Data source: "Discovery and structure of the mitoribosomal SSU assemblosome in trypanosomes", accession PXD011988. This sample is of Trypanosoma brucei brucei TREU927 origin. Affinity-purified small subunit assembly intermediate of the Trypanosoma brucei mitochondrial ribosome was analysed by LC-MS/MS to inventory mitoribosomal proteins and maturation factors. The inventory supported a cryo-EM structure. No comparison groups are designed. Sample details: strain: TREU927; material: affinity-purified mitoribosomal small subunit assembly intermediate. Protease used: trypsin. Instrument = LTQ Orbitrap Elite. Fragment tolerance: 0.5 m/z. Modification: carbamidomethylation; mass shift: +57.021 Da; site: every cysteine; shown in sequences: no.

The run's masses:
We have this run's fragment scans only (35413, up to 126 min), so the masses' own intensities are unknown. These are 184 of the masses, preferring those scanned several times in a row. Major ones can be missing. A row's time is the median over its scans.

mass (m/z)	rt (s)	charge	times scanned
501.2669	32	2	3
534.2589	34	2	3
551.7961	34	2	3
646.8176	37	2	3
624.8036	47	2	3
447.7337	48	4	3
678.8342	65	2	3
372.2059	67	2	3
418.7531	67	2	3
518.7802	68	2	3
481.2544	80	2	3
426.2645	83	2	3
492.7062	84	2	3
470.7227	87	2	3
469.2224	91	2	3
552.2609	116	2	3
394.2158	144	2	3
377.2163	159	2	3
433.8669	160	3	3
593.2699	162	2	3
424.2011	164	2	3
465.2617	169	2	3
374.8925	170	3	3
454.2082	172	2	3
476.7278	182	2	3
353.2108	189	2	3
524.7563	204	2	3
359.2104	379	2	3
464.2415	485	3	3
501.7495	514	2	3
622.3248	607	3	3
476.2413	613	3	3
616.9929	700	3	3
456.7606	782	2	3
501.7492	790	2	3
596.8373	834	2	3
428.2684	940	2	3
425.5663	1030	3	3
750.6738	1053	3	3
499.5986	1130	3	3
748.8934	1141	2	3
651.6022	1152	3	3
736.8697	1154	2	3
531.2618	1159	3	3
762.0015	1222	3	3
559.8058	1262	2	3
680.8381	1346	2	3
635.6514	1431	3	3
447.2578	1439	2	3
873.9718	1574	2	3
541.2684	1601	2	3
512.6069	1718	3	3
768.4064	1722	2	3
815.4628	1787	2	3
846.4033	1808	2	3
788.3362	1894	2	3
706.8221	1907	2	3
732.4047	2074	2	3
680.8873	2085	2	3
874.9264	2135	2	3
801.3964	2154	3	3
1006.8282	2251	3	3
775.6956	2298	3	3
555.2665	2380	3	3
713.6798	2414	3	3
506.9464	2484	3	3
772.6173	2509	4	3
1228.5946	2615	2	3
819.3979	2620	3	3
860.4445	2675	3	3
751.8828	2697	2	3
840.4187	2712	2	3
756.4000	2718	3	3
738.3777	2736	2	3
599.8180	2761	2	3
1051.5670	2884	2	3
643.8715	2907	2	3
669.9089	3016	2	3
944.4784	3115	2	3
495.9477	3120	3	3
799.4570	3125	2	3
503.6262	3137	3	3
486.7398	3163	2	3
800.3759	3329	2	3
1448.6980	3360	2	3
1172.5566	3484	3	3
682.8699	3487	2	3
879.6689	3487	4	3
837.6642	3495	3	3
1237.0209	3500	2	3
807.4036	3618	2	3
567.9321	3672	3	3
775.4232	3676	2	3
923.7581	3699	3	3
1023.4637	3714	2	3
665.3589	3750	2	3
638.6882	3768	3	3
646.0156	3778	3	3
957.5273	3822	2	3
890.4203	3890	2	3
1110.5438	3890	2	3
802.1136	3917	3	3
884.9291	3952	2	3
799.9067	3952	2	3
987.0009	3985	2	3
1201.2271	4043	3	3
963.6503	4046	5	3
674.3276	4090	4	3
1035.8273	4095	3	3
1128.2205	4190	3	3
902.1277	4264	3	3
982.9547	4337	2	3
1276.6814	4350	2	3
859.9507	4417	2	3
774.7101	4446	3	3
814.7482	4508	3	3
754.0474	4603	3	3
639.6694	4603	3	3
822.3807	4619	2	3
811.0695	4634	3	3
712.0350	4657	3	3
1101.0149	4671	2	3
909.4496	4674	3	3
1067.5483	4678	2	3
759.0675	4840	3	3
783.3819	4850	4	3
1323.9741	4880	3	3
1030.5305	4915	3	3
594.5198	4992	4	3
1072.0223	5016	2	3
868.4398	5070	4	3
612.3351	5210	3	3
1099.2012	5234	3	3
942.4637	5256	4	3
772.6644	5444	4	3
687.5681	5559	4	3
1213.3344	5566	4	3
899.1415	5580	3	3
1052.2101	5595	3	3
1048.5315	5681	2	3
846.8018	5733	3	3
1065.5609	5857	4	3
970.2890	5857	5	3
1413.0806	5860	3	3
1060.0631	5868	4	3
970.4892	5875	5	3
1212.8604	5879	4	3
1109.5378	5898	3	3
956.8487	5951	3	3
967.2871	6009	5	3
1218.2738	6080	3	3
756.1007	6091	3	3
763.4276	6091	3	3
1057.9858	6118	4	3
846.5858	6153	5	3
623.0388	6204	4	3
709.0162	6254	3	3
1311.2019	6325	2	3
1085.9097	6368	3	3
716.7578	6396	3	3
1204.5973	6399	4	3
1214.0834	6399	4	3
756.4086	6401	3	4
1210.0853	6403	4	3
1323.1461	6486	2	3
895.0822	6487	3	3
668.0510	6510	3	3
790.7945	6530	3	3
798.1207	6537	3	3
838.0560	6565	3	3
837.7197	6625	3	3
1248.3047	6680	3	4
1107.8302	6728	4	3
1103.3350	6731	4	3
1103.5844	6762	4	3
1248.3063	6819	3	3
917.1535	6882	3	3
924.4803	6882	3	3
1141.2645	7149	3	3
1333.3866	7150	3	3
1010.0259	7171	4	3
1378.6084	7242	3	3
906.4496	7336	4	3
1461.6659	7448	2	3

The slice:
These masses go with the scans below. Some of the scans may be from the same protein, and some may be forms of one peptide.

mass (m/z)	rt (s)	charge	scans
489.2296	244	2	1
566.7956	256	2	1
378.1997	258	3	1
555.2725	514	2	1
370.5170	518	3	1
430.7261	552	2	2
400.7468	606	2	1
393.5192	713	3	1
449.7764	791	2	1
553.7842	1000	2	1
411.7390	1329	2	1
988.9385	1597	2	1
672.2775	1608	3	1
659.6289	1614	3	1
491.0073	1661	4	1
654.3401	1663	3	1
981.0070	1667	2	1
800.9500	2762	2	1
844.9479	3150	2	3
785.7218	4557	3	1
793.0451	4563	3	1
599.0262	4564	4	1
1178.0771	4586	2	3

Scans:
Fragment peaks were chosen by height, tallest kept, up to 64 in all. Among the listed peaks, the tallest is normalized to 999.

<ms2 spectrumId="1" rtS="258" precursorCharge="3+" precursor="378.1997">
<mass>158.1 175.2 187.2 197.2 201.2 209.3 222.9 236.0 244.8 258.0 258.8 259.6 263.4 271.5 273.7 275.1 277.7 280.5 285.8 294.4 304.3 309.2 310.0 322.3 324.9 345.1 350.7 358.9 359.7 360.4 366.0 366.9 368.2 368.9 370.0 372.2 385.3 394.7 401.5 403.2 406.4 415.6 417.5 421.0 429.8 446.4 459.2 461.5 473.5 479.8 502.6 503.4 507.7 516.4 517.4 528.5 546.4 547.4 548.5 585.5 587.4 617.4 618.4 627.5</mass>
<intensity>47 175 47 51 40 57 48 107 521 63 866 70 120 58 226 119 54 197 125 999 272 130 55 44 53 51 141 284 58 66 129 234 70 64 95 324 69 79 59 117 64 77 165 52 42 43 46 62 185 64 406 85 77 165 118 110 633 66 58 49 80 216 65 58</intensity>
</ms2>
First choice: HHQLAEIER (99%)
Peak identities: 294.4 = b5^2, 258.8 = b4^2, 546.4 = y4, 372.2 = parent-H2O^3, 358.9 = b6^2, 304.3 = y2, 273.7 = y4^2, 617.4 = y5, 175.2 = y1, 516.4 = b4, 309.2 = y5^2, 366.0 = y6^2, 275.1 = b2, 403.2 = b3, 587.4 = b5, 385.3 = b3-H2O, 547.4 = y4 M+1, 618.4 = y5 M+1, 479.8 = b8^2, 429.8 = y7^2

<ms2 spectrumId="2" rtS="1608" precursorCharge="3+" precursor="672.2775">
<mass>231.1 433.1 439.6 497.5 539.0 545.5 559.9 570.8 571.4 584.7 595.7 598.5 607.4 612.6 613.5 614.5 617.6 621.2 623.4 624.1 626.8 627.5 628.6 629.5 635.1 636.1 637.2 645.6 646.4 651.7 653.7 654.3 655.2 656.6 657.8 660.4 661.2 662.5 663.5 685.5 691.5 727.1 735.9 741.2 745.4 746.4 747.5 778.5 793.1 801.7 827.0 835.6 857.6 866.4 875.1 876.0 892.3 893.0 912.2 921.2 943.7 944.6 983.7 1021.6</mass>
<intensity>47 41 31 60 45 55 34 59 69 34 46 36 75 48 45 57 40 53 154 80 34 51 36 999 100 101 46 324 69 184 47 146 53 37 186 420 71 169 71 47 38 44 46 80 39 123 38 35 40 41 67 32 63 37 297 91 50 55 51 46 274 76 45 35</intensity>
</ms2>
First choice: ETAGTGHAFACEAEAEVAR plus a calcium ion in place of two protons (+37.947 Da), site not determined (90%)
Peak identities: 629.5 = y18^3, 645.6 = y11^2, 943.7 = y18^2, 662.5 = b13-H2O^2, 623.4 = y18-H2O^3, 654.3 = b7, 636.1 = b12^2 or b7-H2O, 893.0 = y17^2, 655.2 = b7 M+1, 231.1 = b2, 735.9 = b14^2, 745.4 = y7, 778.5 = y14^2

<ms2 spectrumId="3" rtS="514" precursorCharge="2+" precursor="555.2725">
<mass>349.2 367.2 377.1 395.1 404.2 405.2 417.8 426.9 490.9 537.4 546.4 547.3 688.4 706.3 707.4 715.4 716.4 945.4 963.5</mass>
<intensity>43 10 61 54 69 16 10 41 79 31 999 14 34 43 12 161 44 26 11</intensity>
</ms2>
First choice: EGAHPVDWAK (99%)
Peak identities: 546.4 = parent-H2O^2, 715.4 = y6, 490.9 = y9^2, 404.2 = y3, 377.1 = b4-H2O, 395.1 = b4, 716.4 = y6 M+1, 349.2 = y6-H2O^2, 706.3 = b7, 426.9 = y7^2, 688.4 = b7-H2O, 945.4 = b9-H2O, 405.2 = y3 M+1, 707.4 = b7 M+1, 367.2 = a4

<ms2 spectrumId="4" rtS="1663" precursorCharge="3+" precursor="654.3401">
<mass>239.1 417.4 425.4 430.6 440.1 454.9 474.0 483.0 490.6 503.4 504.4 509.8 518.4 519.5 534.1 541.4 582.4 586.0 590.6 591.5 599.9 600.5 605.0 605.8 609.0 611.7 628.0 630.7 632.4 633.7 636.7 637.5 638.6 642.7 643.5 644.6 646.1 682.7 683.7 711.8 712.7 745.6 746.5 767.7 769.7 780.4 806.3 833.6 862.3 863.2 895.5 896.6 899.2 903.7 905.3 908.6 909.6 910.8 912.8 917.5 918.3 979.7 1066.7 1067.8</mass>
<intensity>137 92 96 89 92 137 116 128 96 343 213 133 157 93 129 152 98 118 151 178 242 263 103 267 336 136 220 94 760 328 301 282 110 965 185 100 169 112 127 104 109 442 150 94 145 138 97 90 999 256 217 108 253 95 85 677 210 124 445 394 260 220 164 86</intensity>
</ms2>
First choice: HTGKDENLSAYIESLRK (99%)
Peak identities: 862.3 = y15^2, 632.4 = y5, 908.6 = y7, 912.8 = y16^2, 745.6 = y6, 503.4 = y4, 609.0 = b11^2 or y16^3, 979.7 = y8, 895.5 = b8, 909.6 = y7 M+1, 1066.7 = y9, 518.4 = b10-H2O^2, 590.6 = y10^2, 746.5 = y6 M+1, 769.7 = y13^2, 454.9 = y7^2, 239.1 = b2, 534.1 = y9^2, 896.6 = b8 M+1, 711.8 = y12^2, 490.6 = y8^2, 833.6 = y14^2, 1067.8 = y9 M+1

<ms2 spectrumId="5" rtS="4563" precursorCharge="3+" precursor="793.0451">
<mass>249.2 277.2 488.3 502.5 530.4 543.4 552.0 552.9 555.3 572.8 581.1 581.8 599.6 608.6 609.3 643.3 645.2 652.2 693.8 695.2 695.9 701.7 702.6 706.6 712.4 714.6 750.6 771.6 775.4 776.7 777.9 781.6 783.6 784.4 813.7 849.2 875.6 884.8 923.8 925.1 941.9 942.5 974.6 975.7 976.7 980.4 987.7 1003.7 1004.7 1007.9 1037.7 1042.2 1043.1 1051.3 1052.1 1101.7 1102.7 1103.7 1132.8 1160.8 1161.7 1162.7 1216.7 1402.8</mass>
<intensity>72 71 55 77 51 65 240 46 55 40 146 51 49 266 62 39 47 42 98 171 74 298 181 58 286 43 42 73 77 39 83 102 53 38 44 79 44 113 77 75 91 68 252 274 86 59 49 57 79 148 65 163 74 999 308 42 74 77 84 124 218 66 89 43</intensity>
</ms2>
First choice: unassigned

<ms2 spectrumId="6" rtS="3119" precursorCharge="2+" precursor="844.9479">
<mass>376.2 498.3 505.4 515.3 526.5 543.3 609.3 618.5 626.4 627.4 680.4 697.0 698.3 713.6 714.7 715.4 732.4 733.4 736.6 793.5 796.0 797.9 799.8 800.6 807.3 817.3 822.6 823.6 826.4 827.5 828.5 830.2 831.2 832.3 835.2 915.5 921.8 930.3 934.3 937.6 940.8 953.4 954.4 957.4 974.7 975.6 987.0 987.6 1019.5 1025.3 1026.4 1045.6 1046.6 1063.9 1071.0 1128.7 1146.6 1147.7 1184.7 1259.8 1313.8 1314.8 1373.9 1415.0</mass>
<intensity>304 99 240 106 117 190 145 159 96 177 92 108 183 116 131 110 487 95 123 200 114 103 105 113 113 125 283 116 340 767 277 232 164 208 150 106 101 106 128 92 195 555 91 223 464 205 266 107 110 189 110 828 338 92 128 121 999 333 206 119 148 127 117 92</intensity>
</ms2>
First choice: MLANLTAELNLETQK (99%)
Peak identities: 1146.6 = y10, 1045.6 = y9, 827.5 = b8-NH3 or y7-H2O, 732.4 = y6, 974.7 = y8, 826.4 = b8-H2O, 1046.6 = y9 M+1, 1147.7 = y10 M+1, 376.2 = y3, 505.4 = y4, 957.4 = b9 or y8-NH3, 1184.7 = b11, 975.6 = y8 M+1, 543.3 = b5, 627.4 = b6-NH3, 1313.8 = b12, 1314.8 = b12 M+1, 1259.8 = y11, 1373.9 = y12, 515.3 = a5, 626.4 = b6-H2O, 733.4 = y6 M+1

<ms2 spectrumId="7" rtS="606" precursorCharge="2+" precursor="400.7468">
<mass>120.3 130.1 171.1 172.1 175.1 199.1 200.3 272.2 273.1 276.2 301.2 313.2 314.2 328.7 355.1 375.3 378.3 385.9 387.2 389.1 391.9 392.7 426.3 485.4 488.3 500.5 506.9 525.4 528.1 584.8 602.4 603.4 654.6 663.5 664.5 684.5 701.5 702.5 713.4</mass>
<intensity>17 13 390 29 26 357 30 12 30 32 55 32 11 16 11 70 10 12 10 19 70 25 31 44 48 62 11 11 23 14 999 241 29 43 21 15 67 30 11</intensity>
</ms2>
First choice: VVNLVEK (99%)
Peak identities: 602.4 = y5, 171.1 = a2, 199.1 = b2, 603.4 = y5 M+1, 391.9 = parent-H2O^2, 375.3 = y3, 701.5 = y6, 488.3 = y4, 276.2 = y2, 313.2 = b3, 426.3 = b4, 702.5 = y6 M+1, 654.6 = b6, 525.4 = b5

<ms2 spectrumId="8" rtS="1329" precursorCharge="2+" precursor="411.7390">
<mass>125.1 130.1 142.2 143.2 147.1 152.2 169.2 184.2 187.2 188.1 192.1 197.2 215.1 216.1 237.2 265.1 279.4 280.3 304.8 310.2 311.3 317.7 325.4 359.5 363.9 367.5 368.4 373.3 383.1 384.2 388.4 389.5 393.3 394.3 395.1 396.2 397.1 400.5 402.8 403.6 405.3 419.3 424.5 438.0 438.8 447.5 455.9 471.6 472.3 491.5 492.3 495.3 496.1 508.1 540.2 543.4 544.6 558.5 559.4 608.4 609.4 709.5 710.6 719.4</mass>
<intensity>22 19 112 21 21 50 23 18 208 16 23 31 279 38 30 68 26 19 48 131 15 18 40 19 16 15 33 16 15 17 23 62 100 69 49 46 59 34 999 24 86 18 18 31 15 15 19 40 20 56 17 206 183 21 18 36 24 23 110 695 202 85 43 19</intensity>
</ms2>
First choice: LTLGSGFK (95%)
Peak identities: 402.8 = parent-H2O^2, 608.4 = y6, 215.1 = b2, 187.2 = a2, 495.3 = y5, 609.4 = y6 M+1, 310.2 = b3-H2O, 709.5 = y7, 710.6 = y7 M+1, 197.2 = b2-H2O, 147.1 = y1, 472.3 = b5

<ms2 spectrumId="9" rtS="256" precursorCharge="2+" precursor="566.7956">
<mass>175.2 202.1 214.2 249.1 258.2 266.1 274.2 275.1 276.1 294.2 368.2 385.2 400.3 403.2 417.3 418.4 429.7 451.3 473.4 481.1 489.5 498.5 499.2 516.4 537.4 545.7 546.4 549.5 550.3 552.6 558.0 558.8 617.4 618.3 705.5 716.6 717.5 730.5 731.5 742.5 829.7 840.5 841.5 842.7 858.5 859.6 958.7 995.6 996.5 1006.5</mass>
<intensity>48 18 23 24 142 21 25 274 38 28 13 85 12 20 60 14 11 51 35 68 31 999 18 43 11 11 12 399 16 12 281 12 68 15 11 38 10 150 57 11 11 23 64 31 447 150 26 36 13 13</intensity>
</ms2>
The same neutral mass as scan 1, at another charge and at about the same time. Recurring here: scan 1's b2, b4, b5^2, y1 and y5.
First choice: HHQLAEIER (99%)
Peak identities: 498.5 = y8^2, 858.5 = y7, 558.0 = parent-H2O^2, 275.1 = b2, 859.6 = y7 M+1, 730.5 = y6, 258.2 = b2-NH3, 385.2 = b3-H2O, 617.4 = y5, 841.5 = y7-NH3, 417.3 = y3, 731.5 = y6 M+1, 175.2 = y1, 516.4 = b4, 716.6 = b6, 995.6 = y8, 489.5 = y8-H2O^2, 842.7 = y7-NH3 M+1, 294.2 = b5^2, 958.7 = b8, 840.5 = y7-H2O, 618.3 = y5 M+1, 418.4 = y3 M+1, 996.5 = y8 M+1, 717.5 = b6 M+1

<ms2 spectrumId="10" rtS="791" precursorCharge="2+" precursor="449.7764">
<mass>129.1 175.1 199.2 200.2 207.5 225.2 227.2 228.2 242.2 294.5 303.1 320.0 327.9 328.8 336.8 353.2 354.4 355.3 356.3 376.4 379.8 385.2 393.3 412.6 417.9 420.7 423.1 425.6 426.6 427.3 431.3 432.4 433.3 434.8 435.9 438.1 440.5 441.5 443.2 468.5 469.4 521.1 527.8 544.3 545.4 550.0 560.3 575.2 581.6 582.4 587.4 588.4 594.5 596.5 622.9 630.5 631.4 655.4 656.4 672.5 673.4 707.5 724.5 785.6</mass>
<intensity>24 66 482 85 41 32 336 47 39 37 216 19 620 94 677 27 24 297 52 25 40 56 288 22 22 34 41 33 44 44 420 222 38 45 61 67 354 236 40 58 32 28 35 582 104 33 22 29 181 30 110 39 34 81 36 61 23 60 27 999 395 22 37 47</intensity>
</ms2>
First choice: LLQIQQR (99%)
Peak identities: 672.5 = y5, 336.8 = y5^2, 544.3 = y4, 199.2 = a2, 431.3 = y3, 673.4 = y5 M+1, 440.5 = parent-H2O^2, 227.2 = b2, 355.3 = b3, 393.3 = y6^2, 303.1 = y2, 545.4 = y4 M+1, 596.5 = b5, 175.1 = y1, 655.4 = y5-NH3, 468.5 = b4, 356.3 = b3 M+1, 785.6 = y6, 724.5 = b6, 656.4 = y5-NH3 M+1, 707.5 = b6-NH3

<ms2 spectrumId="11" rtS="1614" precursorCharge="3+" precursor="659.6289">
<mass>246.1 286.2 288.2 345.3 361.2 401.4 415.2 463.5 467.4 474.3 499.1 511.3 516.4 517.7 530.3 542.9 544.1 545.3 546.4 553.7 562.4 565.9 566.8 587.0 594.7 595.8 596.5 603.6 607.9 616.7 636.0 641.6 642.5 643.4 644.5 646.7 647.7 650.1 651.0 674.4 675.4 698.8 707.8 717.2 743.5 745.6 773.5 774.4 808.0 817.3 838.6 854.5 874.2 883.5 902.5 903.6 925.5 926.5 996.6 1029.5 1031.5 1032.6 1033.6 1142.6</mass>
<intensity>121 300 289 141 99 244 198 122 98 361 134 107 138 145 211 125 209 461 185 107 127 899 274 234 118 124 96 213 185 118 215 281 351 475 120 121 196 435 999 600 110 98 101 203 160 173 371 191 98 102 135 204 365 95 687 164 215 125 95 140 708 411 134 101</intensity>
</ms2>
Compared with scan 2, this peptide measures about 37.95 Da lighter. The peaks in common include scan 2's y7. Shifted by that mass, divided by the ion's charge: scan 2's b14^2 to 717.2, y17^2 to 874.2.
First choice: ETAGTGHAFACEAEAEVAR (99%)
Peak identities: 674.4 = y6, 643.4 = b13-H2O^2, 545.3 = y5, 874.2 = y17^2, 474.3 = y4, 717.2 = b14^2, 607.9 = b12-H2O^2, 546.4 = y5 M+1, 745.6 = y7, 743.5 = b15-H2O^2, 517.7 = y9^2, 345.3 = y3, 838.6 = y16^2, 246.1 = y2, 616.7 = b12^2 or y18^3, 675.4 = y6 M+1, 817.3 = b16^2, 808.0 = b16-H2O^2

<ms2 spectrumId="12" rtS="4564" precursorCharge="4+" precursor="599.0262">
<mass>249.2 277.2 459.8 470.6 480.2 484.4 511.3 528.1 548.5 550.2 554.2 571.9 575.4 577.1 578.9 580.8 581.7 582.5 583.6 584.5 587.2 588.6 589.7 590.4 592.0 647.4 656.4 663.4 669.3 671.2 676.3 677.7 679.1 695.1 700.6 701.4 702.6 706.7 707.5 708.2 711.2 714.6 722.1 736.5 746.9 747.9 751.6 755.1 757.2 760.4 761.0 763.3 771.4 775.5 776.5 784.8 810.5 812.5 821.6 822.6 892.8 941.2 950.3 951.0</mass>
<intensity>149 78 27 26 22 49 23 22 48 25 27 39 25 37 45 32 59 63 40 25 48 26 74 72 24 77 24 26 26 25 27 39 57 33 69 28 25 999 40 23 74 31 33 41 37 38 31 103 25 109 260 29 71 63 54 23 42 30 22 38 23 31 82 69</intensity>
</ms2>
First choice: LYSMDAATLSTLDVVQYYSSK + a calcium ion in place of two protons (+37.947 Da) (site open) (40%)
Peak identities: 249.2 = a2, 760.4 = b14^2, 950.3 = y17^2, 277.2 = b2, 647.4 = y5, 775.5 = y6, 484.4 = y4

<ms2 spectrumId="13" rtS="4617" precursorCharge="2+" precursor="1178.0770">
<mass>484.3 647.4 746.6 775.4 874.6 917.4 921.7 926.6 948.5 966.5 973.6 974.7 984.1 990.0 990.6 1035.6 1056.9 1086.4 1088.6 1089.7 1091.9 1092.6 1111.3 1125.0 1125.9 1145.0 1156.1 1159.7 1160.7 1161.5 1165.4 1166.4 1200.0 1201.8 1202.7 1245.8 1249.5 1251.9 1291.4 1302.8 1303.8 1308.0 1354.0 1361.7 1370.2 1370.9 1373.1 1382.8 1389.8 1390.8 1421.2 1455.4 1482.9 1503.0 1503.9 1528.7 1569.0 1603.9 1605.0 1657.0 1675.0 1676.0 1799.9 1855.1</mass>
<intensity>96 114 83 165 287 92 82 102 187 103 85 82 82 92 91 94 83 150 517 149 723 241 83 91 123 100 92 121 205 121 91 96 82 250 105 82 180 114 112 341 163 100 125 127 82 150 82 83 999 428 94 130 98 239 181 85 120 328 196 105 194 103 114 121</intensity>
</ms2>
First choice: LYSMDAATLSTLDVVQYYSSK (99%)
Peak identities: 1389.8 = y12, 1088.6 = y9, 1390.8 = y12 M+1, 1302.8 = y11, 1603.9 = y14, 874.6 = y7, 1201.8 = y10, 1503.0 = y13, 1605.0 = y14 M+1, 1675.0 = y15, 948.5 = b9-H2O, 1503.9 = y13 M+1, 775.4 = y6, 1303.8 = y11 M+1, 1089.7 = y9 M+1, 1855.1 = b17-NH3, 647.4 = y5, 1202.7 = y10 M+1, 1657.0 = y15-H2O, 966.5 = b9, 1676.0 = y15 M+1, 484.3 = y4, 1035.6 = b10-H2O, 973.6 = y8, 1382.8 = b13

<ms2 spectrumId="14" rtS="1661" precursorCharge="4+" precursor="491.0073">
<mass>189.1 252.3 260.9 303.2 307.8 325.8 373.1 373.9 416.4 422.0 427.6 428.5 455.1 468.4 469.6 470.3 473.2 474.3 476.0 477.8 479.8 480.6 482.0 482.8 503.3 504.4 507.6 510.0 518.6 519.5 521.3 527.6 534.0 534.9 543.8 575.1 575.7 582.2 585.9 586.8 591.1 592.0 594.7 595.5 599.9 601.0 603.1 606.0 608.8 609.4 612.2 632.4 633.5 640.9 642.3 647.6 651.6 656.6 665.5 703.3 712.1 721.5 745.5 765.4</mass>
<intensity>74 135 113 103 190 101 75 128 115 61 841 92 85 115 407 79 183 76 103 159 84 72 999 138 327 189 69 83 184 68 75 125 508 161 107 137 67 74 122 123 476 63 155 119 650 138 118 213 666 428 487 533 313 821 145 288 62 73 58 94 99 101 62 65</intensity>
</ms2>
Same neutral mass as scan 4, at another charge and at about the same time. The peaks in common include that scan's y4, y5, y6, y9^2 and y12^2.
First choice: HTGKDENLSAYIESLRK (99%)
Peak identities: 608.8 = b11^2 or y16^3, 632.4 = y5, 534.0 = y9^2, 503.3 = y4, 647.6 = y11^2, 252.3 = y4^2, 527.6 = b10^2, 416.4 = y3, 303.2 = y2, 712.1 = y12^2, 521.3 = b5-H2O, 765.4 = b7-NH3, 745.5 = y6, 665.5 = b12^2

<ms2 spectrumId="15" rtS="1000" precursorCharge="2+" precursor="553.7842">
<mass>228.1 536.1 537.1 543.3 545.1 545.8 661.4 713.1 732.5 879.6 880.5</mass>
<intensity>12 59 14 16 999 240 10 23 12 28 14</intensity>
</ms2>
First choice: QVFADYVHK (99%)
Peak identities: 545.1 = parent-H2O^2, 879.6 = y7, 543.3 = b5-H2O, 880.5 = y7 M+1, 228.1 = b2

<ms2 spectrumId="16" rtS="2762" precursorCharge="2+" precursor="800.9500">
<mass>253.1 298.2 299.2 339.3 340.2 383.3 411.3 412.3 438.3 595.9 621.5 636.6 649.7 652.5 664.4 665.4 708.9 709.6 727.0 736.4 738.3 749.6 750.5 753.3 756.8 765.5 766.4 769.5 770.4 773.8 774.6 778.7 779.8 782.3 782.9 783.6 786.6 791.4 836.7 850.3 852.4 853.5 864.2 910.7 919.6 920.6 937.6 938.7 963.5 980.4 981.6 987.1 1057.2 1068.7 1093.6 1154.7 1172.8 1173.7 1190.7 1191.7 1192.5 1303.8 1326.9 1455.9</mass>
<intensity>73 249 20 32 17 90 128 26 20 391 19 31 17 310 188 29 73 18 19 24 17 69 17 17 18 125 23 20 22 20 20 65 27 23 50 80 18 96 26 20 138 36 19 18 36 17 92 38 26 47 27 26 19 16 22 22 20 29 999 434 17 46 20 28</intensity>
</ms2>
First choice: ALLLPLQSTPEYQK (99%)
Peak identities: 1190.7 = y10, 1191.7 = y10 M+1, 595.9 = y10^2, 652.5 = y11^2, 298.2 = b3, 664.4 = y5, 852.4 = y7, 411.3 = b4, 765.5 = y6, 937.6 = b9, 383.3 = a4, 708.9 = y12^2, 749.6 = b7, 980.4 = y8, 1303.8 = y11, 938.7 = b9 M+1, 853.5 = y7 M+1, 919.6 = b9-H2O, 665.4 = y5 M+1, 1173.7 = y10-NH3, 981.6 = y8 M+1, 836.7 = b8, 963.5 = y8-NH3, 412.3 = b4 M+1, 766.4 = y6 M+1, 1093.6 = y9, 438.3 = y3, 750.5 = b7 M+1

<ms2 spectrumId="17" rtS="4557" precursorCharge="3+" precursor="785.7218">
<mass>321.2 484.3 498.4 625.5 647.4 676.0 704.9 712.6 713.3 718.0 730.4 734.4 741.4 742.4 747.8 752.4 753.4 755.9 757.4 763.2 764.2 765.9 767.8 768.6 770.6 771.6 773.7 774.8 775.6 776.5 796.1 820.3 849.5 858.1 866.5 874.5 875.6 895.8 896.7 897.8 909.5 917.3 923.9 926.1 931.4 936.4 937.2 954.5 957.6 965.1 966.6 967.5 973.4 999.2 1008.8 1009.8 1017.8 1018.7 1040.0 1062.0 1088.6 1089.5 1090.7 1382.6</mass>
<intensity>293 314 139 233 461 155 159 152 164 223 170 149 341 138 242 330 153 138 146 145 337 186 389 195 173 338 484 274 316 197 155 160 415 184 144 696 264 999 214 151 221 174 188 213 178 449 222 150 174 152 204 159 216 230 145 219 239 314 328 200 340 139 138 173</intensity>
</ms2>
The same neutral mass as scan 13, in a different charge state. Shared peaks include scan 13's b9, b13, y4, y5, y6, y7, y8 and y9.
First choice: LYSMDAATLSTLDVVQYYSSK (99%)
Peak identities: 874.5 = y7, 647.4 = y5, 936.4 = b17^2, 741.4 = b14^2, 1088.6 = y9, 752.4 = b7, 1040.0 = y19^2, 775.6 = y6, 484.3 = y4, 321.2 = y3, 875.6 = y7 M+1, 625.5 = b12-H2O^2, 973.4 = y8, 966.6 = b9, 776.5 = y6 M+1, 1382.6 = b13, 967.5 = b9 M+1, 753.4 = b7 M+1, 734.4 = b7-H2O, 1089.5 = y9 M+1

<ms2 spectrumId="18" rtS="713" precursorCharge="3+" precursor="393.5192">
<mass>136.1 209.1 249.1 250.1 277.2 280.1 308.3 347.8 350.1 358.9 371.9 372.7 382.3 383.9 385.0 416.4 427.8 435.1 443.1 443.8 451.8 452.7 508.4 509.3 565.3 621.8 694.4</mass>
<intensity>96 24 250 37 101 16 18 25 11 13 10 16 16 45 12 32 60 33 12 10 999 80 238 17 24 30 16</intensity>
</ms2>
First choice: YLAHMQMER (99%)
Peak identities: 451.8 = y7^2, 249.1 = a2, 508.4 = y8^2, 277.2 = b2, 136.1 = Y immonium, 435.1 = y3, 416.4 = y6^2, 347.8 = y5^2

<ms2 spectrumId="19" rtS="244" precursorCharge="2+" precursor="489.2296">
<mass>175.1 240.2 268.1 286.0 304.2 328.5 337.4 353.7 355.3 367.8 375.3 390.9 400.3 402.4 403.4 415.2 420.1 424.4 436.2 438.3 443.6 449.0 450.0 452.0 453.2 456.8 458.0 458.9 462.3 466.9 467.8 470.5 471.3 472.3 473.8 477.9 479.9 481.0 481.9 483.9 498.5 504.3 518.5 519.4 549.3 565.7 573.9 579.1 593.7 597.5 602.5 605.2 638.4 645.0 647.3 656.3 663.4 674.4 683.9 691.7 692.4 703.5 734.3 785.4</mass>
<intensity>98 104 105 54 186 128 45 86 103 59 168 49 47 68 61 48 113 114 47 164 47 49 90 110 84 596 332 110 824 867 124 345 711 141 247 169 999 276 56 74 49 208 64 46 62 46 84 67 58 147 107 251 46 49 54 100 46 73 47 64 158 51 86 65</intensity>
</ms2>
First choice: EGVSTEAER (99%)
Peak identities: 479.9 = parent-H2O^2, 605.2 = y5, 504.3 = y4, 304.2 = y2, 375.3 = y3, 692.4 = y6, 268.1 = b3-H2O, 355.3 = b4-H2O, 656.3 = b7-H2O, 175.1 = y1, 785.4 = b8-H2O

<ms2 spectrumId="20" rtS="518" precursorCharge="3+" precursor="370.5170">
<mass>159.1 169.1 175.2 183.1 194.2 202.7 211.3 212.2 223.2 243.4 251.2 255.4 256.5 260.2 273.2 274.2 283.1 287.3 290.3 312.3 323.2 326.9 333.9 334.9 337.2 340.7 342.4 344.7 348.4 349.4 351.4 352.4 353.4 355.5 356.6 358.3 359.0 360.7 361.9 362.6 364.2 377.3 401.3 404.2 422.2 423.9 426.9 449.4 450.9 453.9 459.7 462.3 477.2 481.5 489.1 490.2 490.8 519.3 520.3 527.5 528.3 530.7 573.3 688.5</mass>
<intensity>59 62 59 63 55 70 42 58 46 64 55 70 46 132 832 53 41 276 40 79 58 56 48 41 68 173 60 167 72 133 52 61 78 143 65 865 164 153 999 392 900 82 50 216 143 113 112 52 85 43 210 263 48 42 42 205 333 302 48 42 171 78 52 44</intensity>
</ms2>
The same neutral mass as scan 3, at another charge and at about the same time. Recurring here: scan 3's y3, y7^2 and y9^2.
First choice: EGAHPVDWAK (98%)
Peak identities: 358.3 = y6^2, 490.8 = y9^2, 519.3 = y4, 287.3 = b6-H2O^2, 462.3 = y8^2, 404.2 = y3, 344.7 = b7-H2O^2, 349.4 = y6-H2O^2, 260.2 = y4^2, 426.9 = y7^2, 377.3 = b4-H2O, 169.1 = b2-H2O, 520.3 = y4 M+1

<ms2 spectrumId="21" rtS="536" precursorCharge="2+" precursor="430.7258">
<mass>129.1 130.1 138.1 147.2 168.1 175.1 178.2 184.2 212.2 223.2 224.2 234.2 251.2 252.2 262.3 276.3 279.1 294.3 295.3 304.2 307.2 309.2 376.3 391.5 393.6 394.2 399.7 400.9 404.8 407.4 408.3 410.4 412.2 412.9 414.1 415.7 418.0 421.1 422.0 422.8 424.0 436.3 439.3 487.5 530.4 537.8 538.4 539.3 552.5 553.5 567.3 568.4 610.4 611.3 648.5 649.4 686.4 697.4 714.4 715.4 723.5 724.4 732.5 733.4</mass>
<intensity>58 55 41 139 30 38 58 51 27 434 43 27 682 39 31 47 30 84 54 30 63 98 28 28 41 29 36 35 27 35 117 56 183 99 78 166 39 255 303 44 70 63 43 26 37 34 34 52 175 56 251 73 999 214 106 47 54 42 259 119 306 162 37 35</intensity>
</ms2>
First choice: HLANMFK (99%)
Peak identities: 610.4 = y5, 251.2 = b2, 223.2 = a2, 723.5 = y6, 422.0 = parent-H2O^2, 714.4 = b6, 567.3 = b5, 611.3 = y5 M+1, 724.4 = y6 M+1, 147.2 = y1, 715.4 = b6 M+1, 408.3 = a4 or y3-NH3, 294.3 = y2 or a3, 568.4 = b5 M+1, 436.3 = b4, 129.1 = y1-H2O, 686.4 = a6, 276.3 = y2-H2O, 697.4 = b6-NH3, 304.2 = b3-H2O

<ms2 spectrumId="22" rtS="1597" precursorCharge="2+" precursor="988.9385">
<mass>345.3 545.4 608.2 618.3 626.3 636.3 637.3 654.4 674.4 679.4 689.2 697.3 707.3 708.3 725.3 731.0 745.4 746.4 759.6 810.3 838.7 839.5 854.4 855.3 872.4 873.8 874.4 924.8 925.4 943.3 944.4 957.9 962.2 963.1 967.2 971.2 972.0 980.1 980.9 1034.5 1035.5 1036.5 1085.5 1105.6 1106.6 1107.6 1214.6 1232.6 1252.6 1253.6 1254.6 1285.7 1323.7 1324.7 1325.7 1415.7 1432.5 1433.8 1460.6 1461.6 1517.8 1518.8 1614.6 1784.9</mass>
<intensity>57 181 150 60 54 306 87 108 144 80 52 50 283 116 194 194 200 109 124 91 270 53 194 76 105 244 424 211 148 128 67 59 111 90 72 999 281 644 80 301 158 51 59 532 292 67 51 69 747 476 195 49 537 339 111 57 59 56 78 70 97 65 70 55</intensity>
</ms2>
Same neutral mass as scan 11, in a different charge state and at about the same time. Shared peaks include scan 11's y3, y5, y6, y7 and y16^2.
First choice: ETAGTGHAFACEAEAEVAR (99%)
Peak identities: 1252.6 = y11, 980.1 = parent-H2O^2, 1323.7 = y12, 1105.6 = y10, 1253.6 = y11 M+1, 874.4 = y8, 1324.7 = y12 M+1, 636.3 = b7-H2O, 1034.5 = y9, 1106.6 = y10 M+1, 707.3 = b8-H2O, 838.7 = y16^2, 924.8 = y18^2, 745.4 = y7, 854.4 = b9-H2O, 731.0 = y13^2, 725.3 = b8, 545.4 = y5, 1035.5 = y9 M+1, 925.4 = b10-H2O, 674.4 = y6, 943.3 = b10, 759.6 = y14^2, 708.3 = b8-H2O M+1, 746.4 = y7 M+1, 654.4 = b7, 872.4 = b9, 1517.8 = y14, 810.3 = y15^2, 637.3 = b7-H2O M+1, 1460.6 = y13, 855.3 = b9-H2O M+1, 1614.6 = b16-H2O, 1461.6 = y13 M+1, 1232.6 = b12, 944.4 = b10 M+1, 1518.8 = y14 M+1, 1085.5 = b11-H2O, 1432.5 = b14, 1415.7 = b14-NH3, 345.3 = y3, 1784.9 = b18-H2O, 626.3 = a7, 1214.6 = b12-H2O, 697.3 = a8, 1285.7 = b13-H2O

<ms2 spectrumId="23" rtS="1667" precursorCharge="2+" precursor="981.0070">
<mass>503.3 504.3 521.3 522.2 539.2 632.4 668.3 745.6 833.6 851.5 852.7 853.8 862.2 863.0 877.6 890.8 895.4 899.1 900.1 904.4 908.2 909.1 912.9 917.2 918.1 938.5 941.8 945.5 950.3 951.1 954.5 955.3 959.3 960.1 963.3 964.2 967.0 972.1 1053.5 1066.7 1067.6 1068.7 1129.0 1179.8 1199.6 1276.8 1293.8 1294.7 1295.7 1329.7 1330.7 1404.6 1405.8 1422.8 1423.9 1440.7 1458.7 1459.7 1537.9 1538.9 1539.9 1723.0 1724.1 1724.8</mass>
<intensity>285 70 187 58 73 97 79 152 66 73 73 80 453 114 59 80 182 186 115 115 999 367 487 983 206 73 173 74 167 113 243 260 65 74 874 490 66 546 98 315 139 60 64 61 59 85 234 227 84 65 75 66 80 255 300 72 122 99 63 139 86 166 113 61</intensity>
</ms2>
The same neutral mass as scan 14, in a different charge state and at about the same time. Recurring here: scan 14's y4, y5 and y6.
First choice: HTGKDENLSAYIESLRK (99%)
Peak identities: 908.2 = b16^2, 972.1 = parent-H2O^2, 912.9 = y16^2, 862.2 = y15^2, 1066.7 = y9, 503.3 = y4, 1422.8 = y12, 954.5 = a9, 1293.8 = y11, 1294.7 = y11 M+1, 521.3 = b5-H2O, 895.4 = b8, 1723.0 = y15, 745.6 = y6, 1067.6 = y9 M+1, 1458.7 = b13, 1724.1 = y15 M+1, 1459.7 = b13 M+1, 1053.5 = b10, 632.4 = y5, 1276.8 = y11-NH3, 1405.8 = y12-NH3, 668.3 = b6, 539.2 = b5, 1440.7 = b13-H2O, 504.3 = y4 M+1, 1404.6 = y12-H2O, 833.6 = y14^2, 1329.7 = b12, 1537.9 = y13, 1179.8 = y10, 877.6 = b8-H2O, 1199.6 = b11-NH3

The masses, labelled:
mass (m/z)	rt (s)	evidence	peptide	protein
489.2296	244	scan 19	EGVSTEAER	Kinteoplast poly(A) polymerase complex 1 subunit (Q381K1)
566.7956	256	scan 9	HHQLAEIER	Kinteoplast poly(A) polymerase complex 1 subunit (Q381K1)
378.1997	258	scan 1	HHQLAEIER	Kinteoplast poly(A) polymerase complex 1 subunit (Q381K1)
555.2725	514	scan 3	EGAHPVDWAK	Kinteoplast poly(A) polymerase complex 1 subunit (Q381K1)
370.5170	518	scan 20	EGAHPVDWAK	Kinteoplast poly(A) polymerase complex 1 subunit (Q381K1)
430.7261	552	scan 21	HLANMFK	Kinteoplast poly(A) polymerase complex 1 subunit (Q381K1)
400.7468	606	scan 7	VVNLVEK	Kinteoplast poly(A) polymerase complex 1 subunit (Q381K1)
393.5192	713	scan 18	YLAHMQMER	Kinteoplast poly(A) polymerase complex 1 subunit (Q381K1)
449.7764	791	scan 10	LLQIQQR	Kinteoplast poly(A) polymerase complex 1 subunit (Q381K1)
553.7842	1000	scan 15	QVFADYVHK	Kinteoplast poly(A) polymerase complex 1 subunit (Q381K1)
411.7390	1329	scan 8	LTLGSGFK	Kinteoplast poly(A) polymerase complex 1 subunit (Q381K1)
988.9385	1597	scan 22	ETAGTGHAFACEAEAEVAR	Kinteoplast poly(A) polymerase complex 1 subunit (Q381K1)
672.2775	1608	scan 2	ETAGTGHAFACEAEAEVAR with a calcium ion in place of two protons (+37.947 Da); the site is not settled	Kinteoplast poly(A) polymerase complex 1 subunit (Q381K1)
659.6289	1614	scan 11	ETAGTGHAFACEAEAEVAR	Kinteoplast poly(A) polymerase complex 1 subunit (Q381K1)
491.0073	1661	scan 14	HTGKDENLSAYIESLRK	Kinteoplast poly(A) polymerase complex 1 subunit (Q381K1)
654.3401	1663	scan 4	HTGKDENLSAYIESLRK	Kinteoplast poly(A) polymerase complex 1 subunit (Q381K1)
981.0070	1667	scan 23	HTGKDENLSAYIESLRK	Kinteoplast poly(A) polymerase complex 1 subunit (Q381K1)
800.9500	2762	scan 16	ALLLPLQSTPEYQK	Kinteoplast poly(A) polymerase complex 1 subunit (Q381K1)
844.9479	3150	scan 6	MLANLTAELNLETQK	Kinteoplast poly(A) polymerase complex 1 subunit (Q381K1)
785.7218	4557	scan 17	LYSMDAATLSTLDVVQYYSSK	Kinteoplast poly(A) polymerase complex 1 subunit (Q381K1)
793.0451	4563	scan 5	no label	-
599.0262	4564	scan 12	LYSMDAATLSTLDVVQYYSSK + a calcium ion in place of two protons (+37.947 Da) (site open) (only a guess)	Kinteoplast poly(A) polymerase complex 1 subunit (Q381K1), if the peptide is right
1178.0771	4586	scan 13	LYSMDAATLSTLDVVQYYSSK	Kinteoplast poly(A) polymerase complex 1 subunit (Q381K1)

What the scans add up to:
- Scans 1, 2, 3, 4, 6, 7, 8, 9, 10, 11, 13, 14, 15, 16, 17, 18, 19, 20, 21, 22 and 23: 14 peptides of Kinteoplast poly(A) polymerase complex 1 subunit (Tb11.01.7510, Q381K1). These scans cover residues 198-206, 209-217, 219-240, 255-263, 328-383, 389-409, 419-437, 443-449 and 469-477 of its 754 residues. Scan 12 may belong here too.